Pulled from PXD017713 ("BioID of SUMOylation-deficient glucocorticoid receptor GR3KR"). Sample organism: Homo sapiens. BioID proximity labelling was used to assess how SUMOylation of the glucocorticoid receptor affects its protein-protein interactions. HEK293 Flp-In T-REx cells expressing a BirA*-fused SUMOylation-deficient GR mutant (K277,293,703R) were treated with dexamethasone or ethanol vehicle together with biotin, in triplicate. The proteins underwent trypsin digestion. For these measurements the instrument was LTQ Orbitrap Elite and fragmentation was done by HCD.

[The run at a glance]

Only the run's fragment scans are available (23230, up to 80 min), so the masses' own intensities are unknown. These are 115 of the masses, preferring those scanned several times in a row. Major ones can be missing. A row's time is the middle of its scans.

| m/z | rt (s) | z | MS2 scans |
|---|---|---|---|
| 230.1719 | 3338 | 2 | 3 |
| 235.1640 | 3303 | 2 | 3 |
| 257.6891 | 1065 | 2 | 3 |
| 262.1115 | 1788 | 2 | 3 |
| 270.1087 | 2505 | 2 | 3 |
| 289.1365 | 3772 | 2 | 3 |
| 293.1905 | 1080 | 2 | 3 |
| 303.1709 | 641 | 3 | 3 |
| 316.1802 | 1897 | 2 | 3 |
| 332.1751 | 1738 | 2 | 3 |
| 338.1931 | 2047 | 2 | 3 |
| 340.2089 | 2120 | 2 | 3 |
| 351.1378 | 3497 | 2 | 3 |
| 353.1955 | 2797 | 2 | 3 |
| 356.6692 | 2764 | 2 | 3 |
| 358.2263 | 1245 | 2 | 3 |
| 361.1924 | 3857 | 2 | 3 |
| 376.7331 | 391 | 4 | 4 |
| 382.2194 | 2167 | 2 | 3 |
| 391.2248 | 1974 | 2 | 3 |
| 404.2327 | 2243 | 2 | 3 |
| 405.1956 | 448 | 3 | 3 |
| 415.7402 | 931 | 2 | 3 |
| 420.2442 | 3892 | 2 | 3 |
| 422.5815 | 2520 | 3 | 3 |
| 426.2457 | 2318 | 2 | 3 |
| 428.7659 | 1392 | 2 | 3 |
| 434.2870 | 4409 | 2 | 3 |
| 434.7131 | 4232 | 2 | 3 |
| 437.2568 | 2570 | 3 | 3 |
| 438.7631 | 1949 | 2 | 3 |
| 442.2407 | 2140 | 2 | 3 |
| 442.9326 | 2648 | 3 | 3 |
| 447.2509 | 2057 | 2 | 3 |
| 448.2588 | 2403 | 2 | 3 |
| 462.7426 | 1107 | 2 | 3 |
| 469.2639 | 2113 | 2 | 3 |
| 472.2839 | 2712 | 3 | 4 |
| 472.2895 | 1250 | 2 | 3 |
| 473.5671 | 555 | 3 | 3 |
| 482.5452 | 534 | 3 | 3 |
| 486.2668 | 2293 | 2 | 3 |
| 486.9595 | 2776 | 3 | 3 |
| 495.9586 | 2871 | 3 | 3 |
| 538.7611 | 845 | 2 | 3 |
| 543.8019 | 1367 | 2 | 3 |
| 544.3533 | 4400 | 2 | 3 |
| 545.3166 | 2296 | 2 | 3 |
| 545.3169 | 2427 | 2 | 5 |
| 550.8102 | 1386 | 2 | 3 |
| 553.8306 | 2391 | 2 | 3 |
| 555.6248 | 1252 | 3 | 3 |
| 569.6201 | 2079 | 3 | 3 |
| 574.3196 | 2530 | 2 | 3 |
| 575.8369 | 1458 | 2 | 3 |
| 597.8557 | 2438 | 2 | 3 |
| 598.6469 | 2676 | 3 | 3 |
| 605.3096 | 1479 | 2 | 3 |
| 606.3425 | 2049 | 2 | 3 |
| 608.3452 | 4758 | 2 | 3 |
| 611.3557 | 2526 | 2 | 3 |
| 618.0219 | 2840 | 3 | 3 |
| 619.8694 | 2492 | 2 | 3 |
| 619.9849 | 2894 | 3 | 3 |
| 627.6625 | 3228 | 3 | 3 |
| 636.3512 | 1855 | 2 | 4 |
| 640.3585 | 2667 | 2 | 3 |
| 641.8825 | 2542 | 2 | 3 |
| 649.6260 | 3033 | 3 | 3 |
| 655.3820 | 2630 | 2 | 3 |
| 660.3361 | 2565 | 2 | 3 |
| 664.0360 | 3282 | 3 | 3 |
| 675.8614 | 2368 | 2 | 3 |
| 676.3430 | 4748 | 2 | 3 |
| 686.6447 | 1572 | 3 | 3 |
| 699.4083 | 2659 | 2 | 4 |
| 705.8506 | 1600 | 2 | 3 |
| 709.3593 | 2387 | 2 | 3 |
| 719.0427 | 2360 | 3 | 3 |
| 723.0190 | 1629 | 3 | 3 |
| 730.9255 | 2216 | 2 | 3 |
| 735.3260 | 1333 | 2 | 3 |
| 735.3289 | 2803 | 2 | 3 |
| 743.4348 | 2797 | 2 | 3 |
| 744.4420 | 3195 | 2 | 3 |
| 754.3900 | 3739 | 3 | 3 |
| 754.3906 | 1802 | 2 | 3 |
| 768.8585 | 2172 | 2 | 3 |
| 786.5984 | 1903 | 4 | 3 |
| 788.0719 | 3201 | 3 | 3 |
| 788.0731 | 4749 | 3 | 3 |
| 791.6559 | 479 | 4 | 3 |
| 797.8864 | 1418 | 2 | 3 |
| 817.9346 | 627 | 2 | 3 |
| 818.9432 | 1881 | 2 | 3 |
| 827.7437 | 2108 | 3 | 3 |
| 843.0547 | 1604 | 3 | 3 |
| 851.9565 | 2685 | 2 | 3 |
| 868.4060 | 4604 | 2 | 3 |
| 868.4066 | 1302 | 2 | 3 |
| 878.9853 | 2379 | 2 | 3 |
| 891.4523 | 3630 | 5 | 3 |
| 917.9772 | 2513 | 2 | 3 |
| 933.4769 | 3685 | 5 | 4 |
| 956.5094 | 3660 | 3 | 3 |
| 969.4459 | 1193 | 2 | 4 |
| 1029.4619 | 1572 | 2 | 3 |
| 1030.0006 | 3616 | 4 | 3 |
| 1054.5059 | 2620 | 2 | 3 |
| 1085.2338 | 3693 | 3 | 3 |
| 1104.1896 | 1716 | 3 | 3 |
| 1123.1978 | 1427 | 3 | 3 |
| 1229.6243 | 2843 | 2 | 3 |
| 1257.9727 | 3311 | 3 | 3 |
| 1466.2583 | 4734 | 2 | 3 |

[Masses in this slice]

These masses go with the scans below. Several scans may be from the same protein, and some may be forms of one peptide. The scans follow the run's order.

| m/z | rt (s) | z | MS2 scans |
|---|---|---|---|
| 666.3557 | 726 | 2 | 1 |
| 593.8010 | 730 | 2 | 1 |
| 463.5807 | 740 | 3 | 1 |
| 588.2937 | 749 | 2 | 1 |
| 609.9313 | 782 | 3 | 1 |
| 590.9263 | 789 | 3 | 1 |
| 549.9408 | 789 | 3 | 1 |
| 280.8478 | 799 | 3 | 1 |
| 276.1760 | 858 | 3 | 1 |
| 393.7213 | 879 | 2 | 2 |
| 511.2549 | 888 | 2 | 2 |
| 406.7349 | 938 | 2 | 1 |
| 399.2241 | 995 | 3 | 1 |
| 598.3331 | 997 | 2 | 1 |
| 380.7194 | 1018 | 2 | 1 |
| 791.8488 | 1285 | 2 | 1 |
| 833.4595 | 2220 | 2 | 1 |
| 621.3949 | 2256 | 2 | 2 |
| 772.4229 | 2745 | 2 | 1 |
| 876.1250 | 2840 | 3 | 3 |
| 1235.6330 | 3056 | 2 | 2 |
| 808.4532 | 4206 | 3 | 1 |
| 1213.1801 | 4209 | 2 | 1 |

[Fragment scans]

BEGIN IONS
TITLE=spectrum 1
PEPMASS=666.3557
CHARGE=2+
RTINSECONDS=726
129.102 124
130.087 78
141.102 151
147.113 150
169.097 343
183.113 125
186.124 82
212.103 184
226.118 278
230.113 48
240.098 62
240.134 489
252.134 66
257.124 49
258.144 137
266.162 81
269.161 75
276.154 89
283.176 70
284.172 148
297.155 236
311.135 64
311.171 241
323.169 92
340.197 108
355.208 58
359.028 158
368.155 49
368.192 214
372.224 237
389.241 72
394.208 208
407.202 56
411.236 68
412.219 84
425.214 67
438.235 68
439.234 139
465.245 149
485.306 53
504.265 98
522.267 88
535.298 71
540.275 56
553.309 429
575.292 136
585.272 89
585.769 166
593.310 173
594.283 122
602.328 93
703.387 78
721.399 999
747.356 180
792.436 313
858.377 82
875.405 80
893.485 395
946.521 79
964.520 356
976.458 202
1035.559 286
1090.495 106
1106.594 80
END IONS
Assignments: y1 +K at 147.113 | y2 +H at 284.172 | y3 +A at 355.208 | y5 +PT at 553.309 | y7 +PA at 721.399 | y8 +A at 792.436 | y9 +T at 893.485 | y10 +A at 964.520 | y11 +A at 1035.559 | y12 +A at 1106.594 | y13++ +P at 602.328 | b3 +GAP at 226.118 | b4 +A at 297.155 | b5 +A at 368.192 | b6 +A at 439.234 | b7 +T at 540.275 | y1-H2O at 129.102 | y1-NH3 at 130.087 | y2-H2O at 266.162 | y5-H2O at 535.298 | y7-H2O at 703.387 | b7-H2O at 522.267 | a4 at 269.161 | a5 at 340.197 | a6 at 411.236 | int(AP-CO) at 141.102 | int(AP) at 169.097 | int(APA) at 240.134 | int(APAA) at 311.171 | int(PTAH) at 407.202 | int(PAAAT) at 412.219 | int(PAPTA) at 438.235 | int(PAPTAH) at 575.292
Proposed sequence: GAPAAATAPAPTAHK (confidence 99%)

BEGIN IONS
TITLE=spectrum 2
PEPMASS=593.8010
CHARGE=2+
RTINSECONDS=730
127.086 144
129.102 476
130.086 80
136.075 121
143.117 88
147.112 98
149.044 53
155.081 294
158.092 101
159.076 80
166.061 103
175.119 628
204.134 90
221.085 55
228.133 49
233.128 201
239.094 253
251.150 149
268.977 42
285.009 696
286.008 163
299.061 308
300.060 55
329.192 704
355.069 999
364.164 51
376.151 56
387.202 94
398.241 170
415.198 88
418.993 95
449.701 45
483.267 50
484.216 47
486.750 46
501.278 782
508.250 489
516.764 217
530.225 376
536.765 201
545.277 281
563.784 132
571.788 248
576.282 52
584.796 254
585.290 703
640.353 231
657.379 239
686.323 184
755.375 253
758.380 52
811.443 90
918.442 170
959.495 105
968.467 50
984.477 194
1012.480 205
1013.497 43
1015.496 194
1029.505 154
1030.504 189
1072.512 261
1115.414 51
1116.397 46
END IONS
Assignments: y1 +R at 175.119 | y5 at 501.278 | y6 +R at 657.379 | y6++ at 329.192 | y9++ +PYD at 516.764 | y10++ +G at 545.277 | b2 +PG at 155.081 | b4 +PY at 415.198 | b5 +D at 530.225 | b6 +R at 686.323 | b10 at 1012.480 | y1-NH3 at 158.092 | y4-NH3 at 387.202 | y5-H2O at 483.267 | y6-NH3 at 640.353 | y7-NH3 at 755.375 | y8-NH3 at 918.442 | y9-NH3 at 1015.496 | y9-NH3++ at 508.250 | y10-NH3 at 1072.512 | y10-NH3++ at 536.765 | a2 at 127.086 | parent-H2O++ at 584.796 | parent-NH3++ at 585.290 | int(GT) at 159.076 | int(PYD) at 376.151 | immonium Y at 136.075
Proposed sequence: PGPYDRPGTAR (confidence 99%)

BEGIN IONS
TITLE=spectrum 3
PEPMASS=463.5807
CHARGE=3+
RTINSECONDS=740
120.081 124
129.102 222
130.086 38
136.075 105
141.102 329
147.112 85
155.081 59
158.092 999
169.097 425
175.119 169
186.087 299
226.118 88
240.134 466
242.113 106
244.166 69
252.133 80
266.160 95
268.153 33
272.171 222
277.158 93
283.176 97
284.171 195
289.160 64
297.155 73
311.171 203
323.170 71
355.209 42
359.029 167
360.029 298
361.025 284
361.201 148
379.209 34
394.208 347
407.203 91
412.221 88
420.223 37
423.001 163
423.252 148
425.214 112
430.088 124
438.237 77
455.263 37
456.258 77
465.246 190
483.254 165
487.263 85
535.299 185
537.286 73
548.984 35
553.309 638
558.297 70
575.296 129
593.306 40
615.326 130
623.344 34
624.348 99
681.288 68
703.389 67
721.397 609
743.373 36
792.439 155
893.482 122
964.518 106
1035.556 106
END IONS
Against scan 1, this peptide measures about 57.02 Da heavier. The peaks in common include scan 1's y2, y3, y5, y7, y8, y9, y10 and y11. Shifted by that mass: scan 1's b5 to 425.214.
Assignments: y1 +K at 147.112 | y2 +H at 284.171 | y3 +A at 355.209 | y4 +T at 456.258 | y5 +P at 553.309 | y5++ at 277.158 | y6 +A at 624.348 | y7 +P at 721.397 | y7++ at 361.201 | y8 +A at 792.439 | y9 +T at 893.482 | y10 +A at 964.518 | y11 +A at 1035.556 | b2 +(cam)-GA at 186.087 | b5 +PAA at 425.214 | y1-H2O at 129.102 | y1-NH3 at 130.086 | y2-H2O at 266.160 | y5-H2O at 535.299 | y5-H2O++ at 268.153 | y7-H2O at 703.389 | b5-H2O at 407.203 | a2 at 158.092 | int(AP-CO) at 141.102 | int(AP) at 169.097 | int(APA) at 240.134 | int(APAA) at 311.171 | int(PAAAT) at 412.221 | int(PAPTA) at 438.237 | int(PAAATA) at 483.254 | int(PAPTAH) at 575.296
Proposed sequence: (cam)-GAPAAATAPAPTAHK (confidence 70%)

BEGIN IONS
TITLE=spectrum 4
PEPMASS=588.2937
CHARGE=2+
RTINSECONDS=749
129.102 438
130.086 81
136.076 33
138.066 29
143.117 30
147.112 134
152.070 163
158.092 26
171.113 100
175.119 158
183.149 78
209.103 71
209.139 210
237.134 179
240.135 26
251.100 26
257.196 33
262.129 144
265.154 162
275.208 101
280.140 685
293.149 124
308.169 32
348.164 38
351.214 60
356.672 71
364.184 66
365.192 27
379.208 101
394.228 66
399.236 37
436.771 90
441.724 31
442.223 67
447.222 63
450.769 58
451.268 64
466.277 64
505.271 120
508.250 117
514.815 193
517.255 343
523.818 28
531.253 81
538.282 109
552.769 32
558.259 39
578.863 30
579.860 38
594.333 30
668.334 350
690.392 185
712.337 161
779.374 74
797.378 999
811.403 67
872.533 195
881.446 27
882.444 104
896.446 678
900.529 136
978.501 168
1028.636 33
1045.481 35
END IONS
Assignments: y1 +R at 175.119 | y5 at 505.271 | y6 +Y at 668.334 | y7 +E at 797.378 | y8 +V at 896.446 | y9++ +H at 517.255 | y10++ +A at 552.769 | b3 +AAH at 280.140 | b4 +V at 379.208 | b5 +E at 508.250 | y1-NH3 at 158.092 | y7-H2O at 779.374 | b3-H2O at 262.129 | a4 at 351.214 | int(AH) at 209.103 | int(HV-CO) at 209.139 | int(HV) at 237.134 | int(YS) at 251.100 | int(AHV) at 308.169 | immonium Y at 136.076
Proposed sequence: AAHVEYSTAAR (confidence 99%)

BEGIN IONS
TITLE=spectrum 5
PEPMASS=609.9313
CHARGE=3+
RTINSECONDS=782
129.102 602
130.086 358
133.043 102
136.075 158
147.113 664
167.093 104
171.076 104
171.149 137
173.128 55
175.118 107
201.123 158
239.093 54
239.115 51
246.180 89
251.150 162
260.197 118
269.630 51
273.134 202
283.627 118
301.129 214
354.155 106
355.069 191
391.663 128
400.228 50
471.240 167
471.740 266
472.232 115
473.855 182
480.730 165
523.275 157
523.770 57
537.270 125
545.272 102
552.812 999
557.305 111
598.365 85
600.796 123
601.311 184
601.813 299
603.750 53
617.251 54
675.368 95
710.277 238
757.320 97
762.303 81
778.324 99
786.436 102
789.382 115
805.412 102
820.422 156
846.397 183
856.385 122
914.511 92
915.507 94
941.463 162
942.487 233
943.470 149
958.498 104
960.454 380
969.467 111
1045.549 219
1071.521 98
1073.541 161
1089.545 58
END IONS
Assignments: y1 +K at 147.113 | y2 +V at 246.180 | y6 at 789.382 | y7 +G at 846.397 | y8 +P at 943.470 | y8++ at 472.232 | b2 +HY at 301.129 | b10++ at 617.251 | b12++ +AD at 710.277 | y1-H2O at 129.102 | y1-NH3 at 130.086 | b3-H2O at 354.155 | a2 at 273.134 | immonium C(cam) at 133.043 | immonium Y at 136.075
Proposed sequence: HYAHTDC(cam)PGH(cam)ADYVK (confidence 70%)

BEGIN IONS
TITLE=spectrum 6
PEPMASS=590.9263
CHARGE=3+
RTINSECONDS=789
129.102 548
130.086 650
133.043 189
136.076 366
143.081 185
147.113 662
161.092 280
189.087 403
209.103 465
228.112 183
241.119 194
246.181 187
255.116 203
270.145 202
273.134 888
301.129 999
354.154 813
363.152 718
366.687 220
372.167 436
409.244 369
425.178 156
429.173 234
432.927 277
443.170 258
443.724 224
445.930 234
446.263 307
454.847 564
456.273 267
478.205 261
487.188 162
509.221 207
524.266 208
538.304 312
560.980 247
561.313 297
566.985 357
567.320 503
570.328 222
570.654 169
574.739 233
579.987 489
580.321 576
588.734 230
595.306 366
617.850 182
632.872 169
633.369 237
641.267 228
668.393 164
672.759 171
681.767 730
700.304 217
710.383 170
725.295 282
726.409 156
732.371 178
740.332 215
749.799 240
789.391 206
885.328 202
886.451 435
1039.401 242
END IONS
Assignments: y1 +K at 147.113 | y2 +V at 246.181 | y3 +Y at 409.244 | y4 +D at 524.266 | y5 +A at 595.306 | y6 +H at 732.371 | y6++ at 366.687 | y7 +G at 789.391 | y8 +P at 886.451 | y8++ at 443.724 | y12++ at 700.304 | b2 +HY at 301.129 | b3 +A at 372.167 | b4 +H at 509.221 | b4++ at 255.116 | b6 +TD at 725.295 | b6++ at 363.152 | b7 +C(cam) at 885.328 | b7++ at 443.170 | b9 +PG at 1039.401 | b10++ +H at 588.734 | b12++ +AD at 681.767 | y1-H2O at 129.102 | y1-NH3 at 130.086 | b3-H2O at 354.154 | b12-H2O++ at 672.759 | a2 at 273.134 | int(AH) at 209.103 | int(AHTD) at 425.178 | int(PGHAD) at 478.205 | int(PGHADY) at 641.267 | immonium C(cam) at 133.043 | immonium Y at 136.076
Proposed sequence: HYAHTDC(cam)PGHADYVK (confidence 99%)

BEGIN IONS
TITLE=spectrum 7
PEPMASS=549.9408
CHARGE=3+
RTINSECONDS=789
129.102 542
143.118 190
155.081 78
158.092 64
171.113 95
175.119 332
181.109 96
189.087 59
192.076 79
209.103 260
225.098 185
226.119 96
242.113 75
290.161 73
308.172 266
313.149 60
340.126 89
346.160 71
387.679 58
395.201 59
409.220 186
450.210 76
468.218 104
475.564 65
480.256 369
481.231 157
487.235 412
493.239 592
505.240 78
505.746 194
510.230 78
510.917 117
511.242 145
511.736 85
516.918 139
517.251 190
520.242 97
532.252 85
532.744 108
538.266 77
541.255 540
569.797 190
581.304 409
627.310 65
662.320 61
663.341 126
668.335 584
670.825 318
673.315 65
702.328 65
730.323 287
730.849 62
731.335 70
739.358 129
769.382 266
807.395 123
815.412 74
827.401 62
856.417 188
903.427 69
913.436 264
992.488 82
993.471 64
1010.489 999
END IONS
Assignments: y1 +R at 175.119 | y3 +SF at 409.220 | y4 +A at 480.256 | y5 +T at 581.304 | y6 +S at 668.335 | y7 +T at 769.382 | y8 +S at 856.417 | y9 +G at 913.436 | y10 +P at 1010.489 | y10++ at 505.746 | y11++ +K at 569.797 | y12++ +D at 627.310 | y13++ +S at 670.825 | y14++ +H at 739.358 | y14+++ at 493.239 | y15+++ +A at 516.918 | b2 +VA at 171.113 | b3 +H at 308.172 | b4 +S at 395.201 | b5 +D at 510.230 | y1-NH3 at 158.092 | y10-H2O at 992.488 | y10-NH3 at 993.471 | y14-NH3++ at 730.849 | b3-H2O at 290.161 | a2 at 143.118 | int(PG) at 155.081 | int(AH-CO) at 181.109 | int(ST) at 189.087 | int(AH) at 209.103 | int(HS) at 225.098 | int(PGS) at 242.113 | int(HSD) at 340.126 | int(HSDK) at 468.218 | y15+++ iso1 at 517.251
Proposed sequence: VAHSDKPGSTSTASFR (confidence 99%)

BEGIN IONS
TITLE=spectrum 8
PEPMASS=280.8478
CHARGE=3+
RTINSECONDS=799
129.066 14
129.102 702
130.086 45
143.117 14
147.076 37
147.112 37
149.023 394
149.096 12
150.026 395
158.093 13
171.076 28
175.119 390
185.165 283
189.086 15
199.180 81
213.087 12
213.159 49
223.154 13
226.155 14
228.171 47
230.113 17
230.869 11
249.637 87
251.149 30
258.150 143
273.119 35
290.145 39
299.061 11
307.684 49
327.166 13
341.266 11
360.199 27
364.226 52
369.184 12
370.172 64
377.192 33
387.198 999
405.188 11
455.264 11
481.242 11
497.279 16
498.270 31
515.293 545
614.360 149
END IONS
Assignments: y1 +R at 175.119 | y2 +D at 290.145 | y3 +P at 387.198 | y4 +K at 515.293 | y4++ at 258.150 | y5 +V at 614.360 | y5++ at 307.684 | y6++ +L at 364.226 | y1-NH3 at 158.093 | y2-NH3 at 273.119 | y3-H2O at 369.184 | y3-NH3 at 370.172 | y4-H2O at 497.279 | y4-NH3 at 498.270 | y4-NH3++ at 249.637 | a2 at 199.180 | int(LV-CO) at 185.165 | int(PD) at 213.087 | int(LV) at 213.159 | int(KP) at 226.155 | int(VK) at 228.171
Proposed sequence: ILVKPDR (confidence 99%)

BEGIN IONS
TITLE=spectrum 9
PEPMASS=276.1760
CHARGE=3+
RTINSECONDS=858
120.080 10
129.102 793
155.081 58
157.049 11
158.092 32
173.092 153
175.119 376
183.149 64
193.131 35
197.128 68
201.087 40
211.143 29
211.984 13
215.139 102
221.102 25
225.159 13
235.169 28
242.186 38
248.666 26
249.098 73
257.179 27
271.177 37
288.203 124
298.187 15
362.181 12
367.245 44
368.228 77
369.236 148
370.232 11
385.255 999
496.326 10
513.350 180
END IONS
Assignments: y1 +R at 175.119 | y2 +L at 288.203 | y3 +P at 385.255 | y3++ at 193.131 | y4 +K at 513.350 | y4++ at 257.179 | b2 +AE at 201.087 | y1-NH3 at 158.092 | y2-NH3 at 271.177 | y3-H2O at 367.245 | y3-NH3 at 368.228 | y4-NH3 at 496.326 | y4-NH3++ at 248.666 | y6-H2O++ at 369.236 | a2 at 173.092 | int(PL-CO) at 183.149 | int(PL) at 211.143 | int(LK) at 242.186
Proposed sequence: AELKPLR (confidence 99%)

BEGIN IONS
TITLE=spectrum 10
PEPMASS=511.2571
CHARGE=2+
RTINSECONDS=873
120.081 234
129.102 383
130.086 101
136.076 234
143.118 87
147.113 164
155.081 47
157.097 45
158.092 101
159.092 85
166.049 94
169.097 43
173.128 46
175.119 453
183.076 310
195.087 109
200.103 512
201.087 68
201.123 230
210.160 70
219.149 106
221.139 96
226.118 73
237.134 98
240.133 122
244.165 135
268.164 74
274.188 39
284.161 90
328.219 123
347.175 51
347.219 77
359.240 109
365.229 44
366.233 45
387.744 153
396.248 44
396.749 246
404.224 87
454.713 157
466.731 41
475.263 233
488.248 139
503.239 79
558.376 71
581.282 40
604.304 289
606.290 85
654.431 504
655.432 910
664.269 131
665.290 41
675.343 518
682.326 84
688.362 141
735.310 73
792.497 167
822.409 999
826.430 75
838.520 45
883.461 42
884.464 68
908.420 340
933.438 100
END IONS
Assignments: y1 +R at 175.119 | y3 +TQ at 404.224 | y4 +A at 475.263 | y5 +E at 604.304 | y6 +A at 675.343 | y7 +F at 822.409 | b2 +AQ at 200.103 | b3 +F at 347.175 | y1-NH3 at 158.092 | y8-NH3 at 933.438 | y8-H2O++ at 466.731 | b2-NH3 at 183.076 | immonium F at 120.081
Proposed sequence: AQFAEATQR (confidence 99%)

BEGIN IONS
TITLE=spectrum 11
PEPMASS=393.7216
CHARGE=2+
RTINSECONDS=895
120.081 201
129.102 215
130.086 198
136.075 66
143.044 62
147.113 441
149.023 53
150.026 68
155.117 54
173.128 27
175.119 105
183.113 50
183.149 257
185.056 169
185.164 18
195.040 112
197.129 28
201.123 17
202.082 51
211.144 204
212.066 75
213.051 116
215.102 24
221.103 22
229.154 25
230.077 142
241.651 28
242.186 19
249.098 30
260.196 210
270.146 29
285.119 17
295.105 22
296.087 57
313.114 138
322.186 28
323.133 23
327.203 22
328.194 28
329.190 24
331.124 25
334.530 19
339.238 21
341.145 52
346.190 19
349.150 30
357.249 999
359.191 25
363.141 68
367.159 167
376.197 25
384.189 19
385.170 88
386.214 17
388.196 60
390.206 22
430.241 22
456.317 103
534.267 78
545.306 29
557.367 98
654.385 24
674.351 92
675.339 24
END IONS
Assignments: y1 +K at 147.113 | y2 +L at 260.196 | y3 +P at 357.249 | y4 +V at 456.317 | y5 +T at 557.367 | b2 +DN at 230.077 | b3 +T at 331.124 | y1-H2O at 129.102 | y1-NH3 at 130.086 | y2-H2O at 242.186 | y3-H2O at 339.238 | y6-NH3 at 654.385 | y6-H2O++ at 327.203 | b2-H2O at 212.066 | b2-NH3 at 213.051 | b3-H2O at 313.114 | a2 at 202.082 | int(TV-CO) at 173.128 | int(TV-H2O) at 183.113 | int(PL-CO) at 183.149 | int(VP) at 197.129 | int(TV) at 201.123 | int(PL) at 211.144
Proposed sequence: DNTVPLK (confidence 99%)

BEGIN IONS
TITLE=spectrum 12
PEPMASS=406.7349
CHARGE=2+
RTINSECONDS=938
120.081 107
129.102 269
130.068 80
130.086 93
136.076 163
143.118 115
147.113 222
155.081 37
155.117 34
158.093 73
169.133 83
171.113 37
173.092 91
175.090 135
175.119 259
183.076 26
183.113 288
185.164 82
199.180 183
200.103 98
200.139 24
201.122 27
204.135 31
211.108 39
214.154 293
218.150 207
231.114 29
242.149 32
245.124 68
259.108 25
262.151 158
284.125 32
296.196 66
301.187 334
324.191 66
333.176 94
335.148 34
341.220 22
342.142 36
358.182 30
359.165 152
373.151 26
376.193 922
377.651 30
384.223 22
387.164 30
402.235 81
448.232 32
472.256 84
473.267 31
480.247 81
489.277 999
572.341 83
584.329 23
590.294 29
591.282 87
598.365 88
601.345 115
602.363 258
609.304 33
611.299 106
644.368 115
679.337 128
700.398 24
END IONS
Assignments: y1 +R at 175.119 | y2 +S at 262.151 | y4 +QV at 489.277 | y5 +L at 602.363 | b2 +(pyro)-QV at 211.108 | b3 +L at 324.191 | y1-NH3 at 158.093 | y2-NH3 at 245.124 | y4-NH3 at 472.256 | a2 at 183.113 | a3 at 296.196 | int(VLQ) at 341.220
Proposed sequence: (pyro)-QVLQVSR (confidence 85%)

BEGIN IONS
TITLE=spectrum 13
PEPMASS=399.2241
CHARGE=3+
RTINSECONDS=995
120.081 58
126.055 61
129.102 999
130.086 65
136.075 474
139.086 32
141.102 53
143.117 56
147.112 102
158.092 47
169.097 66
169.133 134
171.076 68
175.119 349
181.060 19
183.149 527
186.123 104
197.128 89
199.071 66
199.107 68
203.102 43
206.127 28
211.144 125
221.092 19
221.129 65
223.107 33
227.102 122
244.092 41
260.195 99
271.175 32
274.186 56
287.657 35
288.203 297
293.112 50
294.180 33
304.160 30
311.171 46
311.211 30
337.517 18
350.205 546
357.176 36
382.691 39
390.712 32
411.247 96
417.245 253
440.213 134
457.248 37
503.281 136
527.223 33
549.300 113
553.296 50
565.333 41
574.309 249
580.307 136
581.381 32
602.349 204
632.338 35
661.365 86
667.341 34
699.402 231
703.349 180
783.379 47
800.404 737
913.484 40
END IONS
Assignments: y1 +R at 175.119 | y2 +V at 274.186 | y3 +H at 411.247 | y3++ at 206.127 | y4 +Y at 574.309 | y4++ at 287.657 | y5 +E at 703.349 | y6 +P at 800.404 | y7 +L at 913.484 | y7++ at 457.248 | y8+++ +P at 337.517 | b2 +GK at 186.123 | y1-NH3 at 158.092 | y6-NH3 at 783.379 | b2-NH3 at 169.097 | int(PEYH) at 527.223 | immonium Y at 136.075
Proposed sequence: GKPLPEYHVR (confidence 99%)

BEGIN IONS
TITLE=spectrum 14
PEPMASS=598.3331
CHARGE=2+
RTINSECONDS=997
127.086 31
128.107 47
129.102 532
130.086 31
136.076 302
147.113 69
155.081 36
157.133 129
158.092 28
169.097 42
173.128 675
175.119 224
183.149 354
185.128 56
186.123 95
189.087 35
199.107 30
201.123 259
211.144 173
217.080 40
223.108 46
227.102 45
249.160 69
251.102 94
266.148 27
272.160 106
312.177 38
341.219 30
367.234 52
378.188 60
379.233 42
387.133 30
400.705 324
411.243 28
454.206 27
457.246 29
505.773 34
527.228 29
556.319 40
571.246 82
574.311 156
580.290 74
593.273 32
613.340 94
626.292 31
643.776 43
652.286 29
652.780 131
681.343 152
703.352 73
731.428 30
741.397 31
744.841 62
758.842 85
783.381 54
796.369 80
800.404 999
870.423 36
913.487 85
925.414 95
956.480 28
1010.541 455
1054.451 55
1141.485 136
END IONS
Same neutral mass as scan 13, at another charge and at about the same time. Shared peaks include that scan's b2, y1, y3, y4, y5, y6, y7 and y7++.
Assignments: y1 +R at 175.119 | y3 +HV at 411.243 | y4 +Y at 574.311 | y5 +E at 703.352 | y6 +P at 800.404 | y6++ at 400.705 | y7 +L at 913.487 | y7++ at 457.246 | y8 +P at 1010.541 | y8++ at 505.773 | b2 +GK at 186.123 | y1-NH3 at 158.092 | y6-NH3 at 783.381 | b2-NH3 at 169.097 | b3-NH3 at 266.148 | b4-NH3 at 379.233 | int(PL-CO) at 183.149 | int(PE-CO) at 199.107 | int(PL) at 211.144 | int(PE) at 227.102 | int(PEYH) at 527.228 | int(PEYHV) at 626.292 | immonium Y at 136.076
Proposed sequence: GKPLPEYHVR (confidence 99%)

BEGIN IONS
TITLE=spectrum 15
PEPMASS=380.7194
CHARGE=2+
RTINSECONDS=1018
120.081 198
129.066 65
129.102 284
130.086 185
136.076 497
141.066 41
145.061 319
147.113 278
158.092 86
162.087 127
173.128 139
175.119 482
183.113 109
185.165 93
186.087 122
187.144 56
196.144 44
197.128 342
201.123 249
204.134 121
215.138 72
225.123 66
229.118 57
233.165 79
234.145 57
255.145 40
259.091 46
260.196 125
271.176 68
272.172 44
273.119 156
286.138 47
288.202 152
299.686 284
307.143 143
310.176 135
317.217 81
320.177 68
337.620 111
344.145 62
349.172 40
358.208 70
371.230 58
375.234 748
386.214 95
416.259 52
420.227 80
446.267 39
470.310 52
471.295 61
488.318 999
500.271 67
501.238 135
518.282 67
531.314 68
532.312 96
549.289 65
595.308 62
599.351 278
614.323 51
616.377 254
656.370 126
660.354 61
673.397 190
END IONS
Assignments: y1 +R at 175.119 | y2 +L at 288.202 | y3 +S at 375.234 | y4 +L at 488.318 | y5 +Q at 616.377 | y6 +G at 673.397 | b2 +SG at 145.061 | b3 +Q at 273.119 | y1-NH3 at 158.092 | y2-NH3 at 271.176 | y3-NH3 at 358.208 | y4-H2O at 470.310 | y4-NH3 at 471.295 | y5-NH3 at 599.351 | y5-H2O++ at 299.686 | y6-NH3 at 656.370 | int(LS-CO) at 173.128 | int(LS-H2O) at 183.113 | int(GQ) at 186.087 | int(LS) at 201.123
Proposed sequence: SGQLSLR (confidence 99%)

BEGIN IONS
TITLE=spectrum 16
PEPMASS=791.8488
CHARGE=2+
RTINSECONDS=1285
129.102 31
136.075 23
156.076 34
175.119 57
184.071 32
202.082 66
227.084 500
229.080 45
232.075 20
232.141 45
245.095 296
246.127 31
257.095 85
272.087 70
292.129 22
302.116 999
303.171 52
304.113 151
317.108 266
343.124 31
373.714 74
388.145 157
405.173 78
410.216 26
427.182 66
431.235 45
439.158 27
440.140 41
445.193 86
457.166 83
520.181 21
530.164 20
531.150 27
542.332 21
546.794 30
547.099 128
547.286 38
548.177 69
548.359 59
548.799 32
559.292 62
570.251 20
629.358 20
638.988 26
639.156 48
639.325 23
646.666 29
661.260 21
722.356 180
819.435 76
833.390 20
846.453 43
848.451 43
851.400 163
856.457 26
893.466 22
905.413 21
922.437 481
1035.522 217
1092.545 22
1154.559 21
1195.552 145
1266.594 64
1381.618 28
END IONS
Assignments: y1 +R at 175.119 | y2 +G at 232.141 | y4 +QA at 431.235 | y5 +Q at 559.292 | y6 +Y at 722.356 | y7 +E at 851.400 | y8 +A at 922.437 | y9 +I at 1035.522 | y10 +C(cam) at 1195.552 | y11 +A at 1266.594 | y12 +D at 1381.618 | b2 +(cam)-SG at 202.082 | b3 +D at 317.108 | b4 +A at 388.145 | b5 +C(cam) at 548.177 | b6 +I at 661.260 | y7-H2O at 833.390 | y8-NH3 at 905.413 | b2-H2O at 184.071 | b5-H2O at 530.164 | a5 at 520.181 | immonium Y at 136.075
Proposed sequence: (cam)-SGDAC(cam)IAEYQQAGR (confidence 70%)

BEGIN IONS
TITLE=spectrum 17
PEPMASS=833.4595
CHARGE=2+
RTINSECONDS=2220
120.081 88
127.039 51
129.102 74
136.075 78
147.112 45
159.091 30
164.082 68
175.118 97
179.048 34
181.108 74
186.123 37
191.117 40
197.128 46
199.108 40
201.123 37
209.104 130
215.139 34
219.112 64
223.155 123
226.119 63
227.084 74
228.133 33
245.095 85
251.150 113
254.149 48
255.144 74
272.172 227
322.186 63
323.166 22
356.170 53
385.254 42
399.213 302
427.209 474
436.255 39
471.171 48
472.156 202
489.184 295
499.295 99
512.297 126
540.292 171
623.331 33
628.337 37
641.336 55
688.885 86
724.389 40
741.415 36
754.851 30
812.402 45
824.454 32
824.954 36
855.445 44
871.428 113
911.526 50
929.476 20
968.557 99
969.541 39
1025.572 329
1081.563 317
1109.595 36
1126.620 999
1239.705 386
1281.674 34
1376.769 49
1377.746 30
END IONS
Assignments: y1 +R at 175.118 | y2 +P at 272.172 | y3 +I at 385.254 | y4 +N at 499.295 | y5 +E at 628.337 | y6 +L at 741.415 | y8 +GL at 911.526 | y9 +G at 968.557 | y10 +G at 1025.572 | y11 +T at 1126.620 | y12 +I at 1239.705 | y13 +H at 1376.769 | y13++ at 688.885 | b2 +AF at 219.112 | b4 +AH at 427.209 | b5 +I at 540.292 | b6 +T at 641.336 | b9 +GGG at 812.402 | y2-NH3 at 255.144 | y6-NH3 at 724.389 | y11-NH3 at 1109.595 | b6-H2O at 623.331 | a2 at 191.117 | a4 at 399.213 | a5 at 512.297 | parent-H2O++ at 824.454 | parent-NH3++ at 824.954 | int(AH-CO) at 181.108 | int(IT-H2O) at 197.128 | int(AH) at 209.104 | int(IT) at 215.139 | int(HI-CO) at 223.155 | int(NI) at 228.133 | int(HI) at 251.150 | int(AHI) at 322.186 | int(FAH) at 356.170 | immonium F at 120.081
Proposed sequence: AFAHITGGGLLENIPR (confidence 99%)

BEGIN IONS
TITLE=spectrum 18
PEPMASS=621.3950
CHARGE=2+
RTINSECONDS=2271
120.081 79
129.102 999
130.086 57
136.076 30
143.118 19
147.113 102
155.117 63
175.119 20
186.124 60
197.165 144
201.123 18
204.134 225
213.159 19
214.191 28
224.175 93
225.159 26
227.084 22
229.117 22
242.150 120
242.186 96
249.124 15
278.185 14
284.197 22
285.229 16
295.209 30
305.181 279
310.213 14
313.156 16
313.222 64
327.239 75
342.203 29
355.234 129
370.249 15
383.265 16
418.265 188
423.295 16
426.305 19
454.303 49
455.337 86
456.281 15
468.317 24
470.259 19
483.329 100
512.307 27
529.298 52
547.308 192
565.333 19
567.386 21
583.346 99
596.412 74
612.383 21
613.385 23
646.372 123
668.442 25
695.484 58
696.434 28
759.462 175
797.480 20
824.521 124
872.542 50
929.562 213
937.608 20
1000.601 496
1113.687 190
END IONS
Assignments: y1 +K at 147.113 | y2 +G at 204.134 | y3 +T at 305.181 | y4 +L at 418.265 | y5 +E at 547.308 | y6 +V at 646.372 | y7 +L at 759.462 | y8 +I at 872.542 | y9 +G at 929.562 | y10 +A at 1000.601 | y11 +L at 1113.687 | b2 +KL at 242.186 | b3 +A at 313.222 | b5 +GI at 483.329 | b6 +L at 596.412 | b7 +V at 695.484 | b8 +E at 824.521 | b9 +L at 937.608 | y1-H2O at 129.102 | y1-NH3 at 130.086 | y2-H2O at 186.124 | y5-H2O at 529.298 | y9-H2O++ at 456.281 | b2-H2O at 224.175 | b2-NH3 at 225.159 | b3-H2O at 295.209 | a2 at 214.191 | a3 at 285.229 | a5 at 455.337 | parent-H2O++ at 612.383 | int(VE-CO) at 201.123 | int(LV) at 213.159 | int(VE) at 229.117 | int(LAG) at 242.150 | int(GIL) at 284.197 | int(LVE) at 342.203 | int(LAGI) at 355.234 | int(GILV) at 383.265
Proposed sequence: KLAGILVELTGK (confidence 99%)

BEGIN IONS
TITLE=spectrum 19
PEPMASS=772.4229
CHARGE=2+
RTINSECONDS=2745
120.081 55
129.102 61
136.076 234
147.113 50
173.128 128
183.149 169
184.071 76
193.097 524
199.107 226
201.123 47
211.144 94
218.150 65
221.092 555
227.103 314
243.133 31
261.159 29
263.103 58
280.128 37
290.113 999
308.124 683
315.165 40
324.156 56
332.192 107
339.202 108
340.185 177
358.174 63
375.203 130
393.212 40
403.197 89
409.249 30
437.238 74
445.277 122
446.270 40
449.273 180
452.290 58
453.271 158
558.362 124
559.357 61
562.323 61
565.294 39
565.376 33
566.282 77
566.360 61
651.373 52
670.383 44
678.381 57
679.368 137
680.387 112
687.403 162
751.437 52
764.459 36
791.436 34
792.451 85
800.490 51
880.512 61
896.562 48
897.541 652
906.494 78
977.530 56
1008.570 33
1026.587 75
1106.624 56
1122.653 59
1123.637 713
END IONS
Assignments: y1 +K at 147.113 | y2 +A at 218.150 | y3 +N at 332.192 | y4 +L at 445.277 | y5 +L at 558.362 | y6 +Q(deam) at 687.403 | y7 +I at 800.490 | y8 +P at 897.541 | y8++ at 449.273 | y9 +E at 1026.587 | y10 +P at 1123.637 | y10++ at 562.323 | b2 +GY at 221.092 | b3 +S at 308.124 | y1-H2O at 129.102 | y2-NH3 at 201.123 | y3-NH3 at 315.165 | y6-NH3 at 670.383 | y8-NH3 at 880.512 | y9-H2O at 1008.570 | b3-H2O at 290.113 | b4-H2O at 403.197 | a2 at 193.097 | a3 at 280.128 | int(LP-CO) at 183.149 | int(PE-CO) at 199.107 | int(LP) at 211.144 | int(PE) at 227.103 | int(IQ(deam)) at 243.133 | int(PEP) at 324.156 | int(LPE) at 340.185 | int(LPEP) at 437.238 | int(PIQ(deam)L) at 453.271 | int(PEPIQ(deam)) at 566.282 | int(PEPIQ(deam)L) at 679.368 | immonium Y at 136.076
Proposed sequence: GYSLPEPIQ(deam)LLNAK (confidence 99%)

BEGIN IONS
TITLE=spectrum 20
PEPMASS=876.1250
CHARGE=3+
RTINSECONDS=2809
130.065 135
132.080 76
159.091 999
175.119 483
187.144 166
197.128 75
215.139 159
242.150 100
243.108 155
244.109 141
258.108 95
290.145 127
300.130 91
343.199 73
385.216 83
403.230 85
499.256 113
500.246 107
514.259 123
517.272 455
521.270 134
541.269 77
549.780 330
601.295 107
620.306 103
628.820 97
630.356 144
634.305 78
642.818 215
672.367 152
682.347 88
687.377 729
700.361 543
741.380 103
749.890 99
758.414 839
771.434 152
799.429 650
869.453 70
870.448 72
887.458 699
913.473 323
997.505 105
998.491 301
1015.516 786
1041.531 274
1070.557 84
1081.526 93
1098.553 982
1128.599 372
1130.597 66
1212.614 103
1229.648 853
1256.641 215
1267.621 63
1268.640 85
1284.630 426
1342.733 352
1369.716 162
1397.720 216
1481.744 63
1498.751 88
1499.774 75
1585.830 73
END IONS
Assignments: y1 +R at 175.119 | y2 +D at 290.145 | y3 +L at 403.230 | y4 +N at 517.272 | y5 +I at 630.356 | y6 +G at 687.377 | y7 +A at 758.414 | y8 +E at 887.458 | y9 +Q at 1015.516 | y10 +L at 1128.599 | y11 +T at 1229.648 | y12 +I at 1342.733 | y14 +GW at 1585.830 | b3 +RVE at 385.216 | b4 +E at 514.259 | b5 +S at 601.295 | b6 +V at 700.361 | b7 +V at 799.429 | b8 +N at 913.473 | b9 +Q at 1041.531 | b9++ at 521.270 | b10 +G at 1098.553 | b10++ at 549.780 | b11 +W at 1284.630 | b11++ at 642.818 | b12 +I at 1397.720 | b13 +T at 1498.751 | b13++ at 749.890 | b15++ +LQ at 870.448 | y4-NH3 at 500.246 | y8-H2O at 869.453 | y9-H2O at 997.505 | y9-NH3 at 998.491 | y11-NH3 at 1212.614 | b6-H2O at 682.347 | b10-NH3 at 1081.526 | b10-NH3++ at 541.269 | b11-NH3++ at 634.305 | b13-NH3 at 1481.744 | a6 at 672.367 | a7 at 771.434 | a10 at 1070.557 | a11 at 1256.641 | a12 at 1369.716 | int(IT-CO) at 187.144 | int(IT-H2O) at 197.128 | int(IT) at 215.139 | int(LQ) at 242.150 | int(NQ) at 243.108 | int(GW) at 244.109 | int(QE) at 258.108 | int(NQG) at 300.130 | int(TLQ) at 343.199 | immonium W at 159.091
Proposed sequence: RVEESVVNQGWITLQEAGINLDR (confidence 99%)

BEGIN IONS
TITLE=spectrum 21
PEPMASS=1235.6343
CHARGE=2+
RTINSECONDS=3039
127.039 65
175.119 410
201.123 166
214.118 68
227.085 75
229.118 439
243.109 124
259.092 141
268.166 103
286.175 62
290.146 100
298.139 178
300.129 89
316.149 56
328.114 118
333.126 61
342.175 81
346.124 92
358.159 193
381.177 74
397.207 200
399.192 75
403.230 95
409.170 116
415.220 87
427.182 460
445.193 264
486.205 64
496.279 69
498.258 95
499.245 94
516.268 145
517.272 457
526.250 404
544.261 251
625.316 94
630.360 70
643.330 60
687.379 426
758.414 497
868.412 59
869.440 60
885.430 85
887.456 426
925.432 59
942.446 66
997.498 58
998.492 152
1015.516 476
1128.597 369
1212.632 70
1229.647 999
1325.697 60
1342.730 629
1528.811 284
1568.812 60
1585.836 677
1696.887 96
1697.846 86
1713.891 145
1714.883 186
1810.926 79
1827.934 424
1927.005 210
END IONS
Against scan 20, the neutral mass is about 156.10 Da lighter. Shared peaks include that scan's y6, y7, y8, y9, y10, y11, y12 and y14. Shifted by that mass: scan 20's b3 to 229.118 (b2 here), b4 to 358.159 (b3 here), b5 to 445.193 (b4 here), b6 to 544.261 (b5 here), b7 to 643.330 (b6 here).
Assignments: y1 +R at 175.119 | y2 +D at 290.146 | y3 +L at 403.230 | y4 +N at 517.272 | y5 +I at 630.360 | y6 +G at 687.379 | y7 +A at 758.414 | y8 +E at 887.456 | y9 +Q at 1015.516 | y10 +L at 1128.597 | y11 +T at 1229.647 | y12 +I at 1342.730 | y13 +W at 1528.811 | y14 +G at 1585.836 | y15 +Q at 1713.891 | y16 +N at 1827.934 | y17 +V at 1927.005 | b2 +VE at 229.118 | b3 +E at 358.159 | b4 +S at 445.193 | b5 +V at 544.261 | b6 +V at 643.330 | b8 +NQ at 885.430 | b9 +G at 942.446 | y8-H2O at 869.440 | y9-H2O at 997.498 | y9-NH3 at 998.492 | y11-NH3 at 1212.632 | y12-NH3 at 1325.697 | y14-NH3 at 1568.812 | b4-H2O at 427.182 | b5-H2O at 526.250 | b6-H2O at 625.316 | b9-NH3 at 925.432 | a2 at 201.123 | a5 at 516.268 | int(VN) at 214.118 | int(NQ) at 243.109 | int(EE) at 259.092 | int(SVV-H2O) at 268.166 | int(SVV) at 286.175 | int(ESV-H2O) at 298.139 | int(NQG) at 300.129 | int(ESV) at 316.149 | int(EES-H2O) at 328.114 | int(VNQ) at 342.175 | int(EES) at 346.124 | int(ESVV) at 415.220 | int(NQGW) at 486.205 | y15 iso1 at 1714.883
Proposed sequence: VEESVVNQGWITLQEAGINLDR (confidence 99%)

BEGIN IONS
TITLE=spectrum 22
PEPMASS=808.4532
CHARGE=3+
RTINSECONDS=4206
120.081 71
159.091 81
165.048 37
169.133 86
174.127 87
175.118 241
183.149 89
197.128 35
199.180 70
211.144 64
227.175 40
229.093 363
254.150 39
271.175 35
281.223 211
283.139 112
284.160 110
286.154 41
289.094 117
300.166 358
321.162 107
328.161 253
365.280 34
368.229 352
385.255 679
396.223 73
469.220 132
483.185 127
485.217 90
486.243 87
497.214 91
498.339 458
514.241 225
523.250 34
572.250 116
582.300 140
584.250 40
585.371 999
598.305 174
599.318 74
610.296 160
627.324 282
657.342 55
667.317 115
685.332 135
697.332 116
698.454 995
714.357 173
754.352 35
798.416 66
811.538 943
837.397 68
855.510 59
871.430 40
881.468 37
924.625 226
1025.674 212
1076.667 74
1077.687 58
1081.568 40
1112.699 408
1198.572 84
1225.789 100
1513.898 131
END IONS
Assignments: y1 +R at 175.118 | y3 +PL at 385.255 | y4 +I at 498.339 | y5 +S at 585.371 | y6 +I at 698.454 | y7 +L at 811.538 | y8 +L at 924.625 | y9 +T at 1025.674 | y10 +S at 1112.699 | y11 +L at 1225.789 | b3 +GGN at 229.093 | b4 +V at 328.161 | b5 +W at 514.241 | b6 +L at 627.324 | b7 +S at 714.357 | b12 at 1198.572 | y2-NH3 at 271.175 | y3-NH3 at 368.229 | b5-NH3 at 497.214 | b6-NH3 at 610.296 | b7-NH3 at 697.332 | a4 at 300.166 | a5 at 486.243 | int(PV-CO) at 169.133 | int(IP-CO) at 183.149 | int(PV) at 197.128 | int(LL-CO) at 199.180 | int(IP) at 211.144 | int(LL) at 227.175 | int(PVG) at 254.150 | int(SPV) at 284.160 | int(VW) at 286.154 | int(GC(cam)A) at 289.094 | int(PVGC(cam)A) at 485.217 | int(PVGC(cam)AL) at 598.305 | immonium W at 159.091
Proposed sequence: GGNVWLSPVGC(cam)ALSTLLISIPLR (confidence 99%)

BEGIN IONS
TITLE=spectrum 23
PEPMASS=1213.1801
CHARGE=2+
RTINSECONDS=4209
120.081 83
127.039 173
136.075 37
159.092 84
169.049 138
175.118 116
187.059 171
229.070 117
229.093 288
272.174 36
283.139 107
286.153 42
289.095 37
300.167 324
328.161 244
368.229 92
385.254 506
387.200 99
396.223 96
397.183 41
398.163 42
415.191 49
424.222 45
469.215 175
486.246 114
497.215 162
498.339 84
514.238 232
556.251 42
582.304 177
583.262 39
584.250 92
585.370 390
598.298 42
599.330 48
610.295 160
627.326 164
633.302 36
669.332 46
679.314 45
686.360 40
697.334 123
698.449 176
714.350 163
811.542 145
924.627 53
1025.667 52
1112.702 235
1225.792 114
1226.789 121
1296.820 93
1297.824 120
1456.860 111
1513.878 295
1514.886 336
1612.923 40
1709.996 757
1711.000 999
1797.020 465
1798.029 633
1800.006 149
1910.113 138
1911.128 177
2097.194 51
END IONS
Assignments: y1 +R at 175.118 | y3 +PL at 385.254 | y4 +I at 498.339 | y5 +S at 585.370 | y6 +I at 698.449 | y7 +L at 811.542 | y8 +L at 924.627 | y9 +T at 1025.667 | y10 +S at 1112.702 | y11 +L at 1225.792 | y12 +A at 1296.820 | y13 +C(cam) at 1456.860 | y14 +G at 1513.878 | y15 +V at 1612.923 | y16 +P at 1709.996 | y17 +S at 1797.020 | y18 +L at 1910.113 | b3 +GGN at 229.093 | b4 +V at 328.161 | b5 +W at 514.238 | b6 +L at 627.326 | b7 +S at 714.350 | y3-NH3 at 368.229 | b5-NH3 at 497.215 | b6-NH3 at 610.295 | b7-NH3 at 697.334 | a4 at 300.167 | a5 at 486.246 | a6 at 599.330 | a7 at 686.360 | int(VW) at 286.153 | int(GC(cam)A) at 289.095 | int(WLS) at 387.200 | int(PVGC(cam)AL) at 598.298 | immonium W at 159.092 | y11 iso1 at 1226.789 | y12 iso1 at 1297.824 | y14 iso1 at 1514.886 | y16 iso1 at 1711.000 | y17 iso1 at 1798.029 | y18 iso1 at 1911.128
Proposed sequence: GGNVWLSPVGC(cam)ALSTLLISIPLR via the M+2 peak (confidence 99%)

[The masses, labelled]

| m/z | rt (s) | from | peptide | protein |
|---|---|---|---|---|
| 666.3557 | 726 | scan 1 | GAPAAATAPAPTAHK | H1-10 |
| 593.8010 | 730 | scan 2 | PGPYDRPGTAR | HNRNPF |
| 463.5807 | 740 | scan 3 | (cam)-GAPAAATAPAPTAHK (uncertain) | H1-10, if the peptide is right |
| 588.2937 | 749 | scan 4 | AAHVEYSTAAR | TUFM |
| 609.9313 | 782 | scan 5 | HYAHTDC(cam)PGH(cam)ADYVK (uncertain) | TUFM, if the peptide is right |
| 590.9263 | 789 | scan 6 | HYAHTDC(cam)PGHADYVK | TUFM |
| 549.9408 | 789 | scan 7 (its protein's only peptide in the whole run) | VAHSDKPGSTSTASFR | VAPA (rests on one peptide) |
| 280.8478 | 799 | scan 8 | ILVKPDR | MRPL11 |
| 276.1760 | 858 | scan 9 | AELKPLR | HLCS |
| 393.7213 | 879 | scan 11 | DNTVPLK | birA of Escherichia coli, a contaminant |
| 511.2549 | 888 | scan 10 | AQFAEATQR | UFL1 |
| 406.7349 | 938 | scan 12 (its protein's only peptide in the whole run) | (pyro)-QVLQVSR | XYLT1 (rests on one peptide) |
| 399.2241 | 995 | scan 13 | GKPLPEYHVR | PRKDC |
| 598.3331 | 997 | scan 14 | GKPLPEYHVR | PRKDC |
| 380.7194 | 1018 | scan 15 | SGQLSLR | HLCS |
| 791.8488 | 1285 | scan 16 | (cam)-SGDAC(cam)IAEYQQAGR (uncertain) | birA of Escherichia coli, a contaminant, if the peptide is right |
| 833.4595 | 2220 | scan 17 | AFAHITGGGLLENIPR | GART |
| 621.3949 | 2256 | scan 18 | KLAGILVELTGK | birA of Escherichia coli, a contaminant |
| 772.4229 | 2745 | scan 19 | GYSLPEPIQ(deam)LLNAK | birA of Escherichia coli, a contaminant |
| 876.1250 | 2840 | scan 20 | RVEESVVNQGWITLQEAGINLDR | birA of Escherichia coli, a contaminant |
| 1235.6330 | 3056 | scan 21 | VEESVVNQGWITLQEAGINLDR | birA of Escherichia coli, a contaminant |
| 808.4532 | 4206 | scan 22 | GGNVWLSPVGC(cam)ALSTLLISIPLR | HLCS |
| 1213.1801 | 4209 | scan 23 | GGNVWLSPVGC(cam)ALSTLLISIPLR via the M+2 peak | HLCS |

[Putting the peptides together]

- Scans 4 and 6: 2 peptides of Elongation factor Tu, mitochondrial (TUFM, P49411). These scans cover residues 113-138 of its 455 residues. Scan 5 may belong here too.
- Scans 9, 15, 22 and 23: 3 peptides of Biotin--protein ligase (HLCS, P50747). These scans cover residues 415-421, 509-531 and 626-632 of its 726 residues.
- Scans 11, 18, 19, 20 and 21: 5 peptides of Bifunctional ligase/repressor BirA (birA, P06709, Escherichia coli), a common contaminant. These scans cover residues 3-9, 57-70, 183-194 and 213-235 of its 321 residues. Scan 16 may belong here too.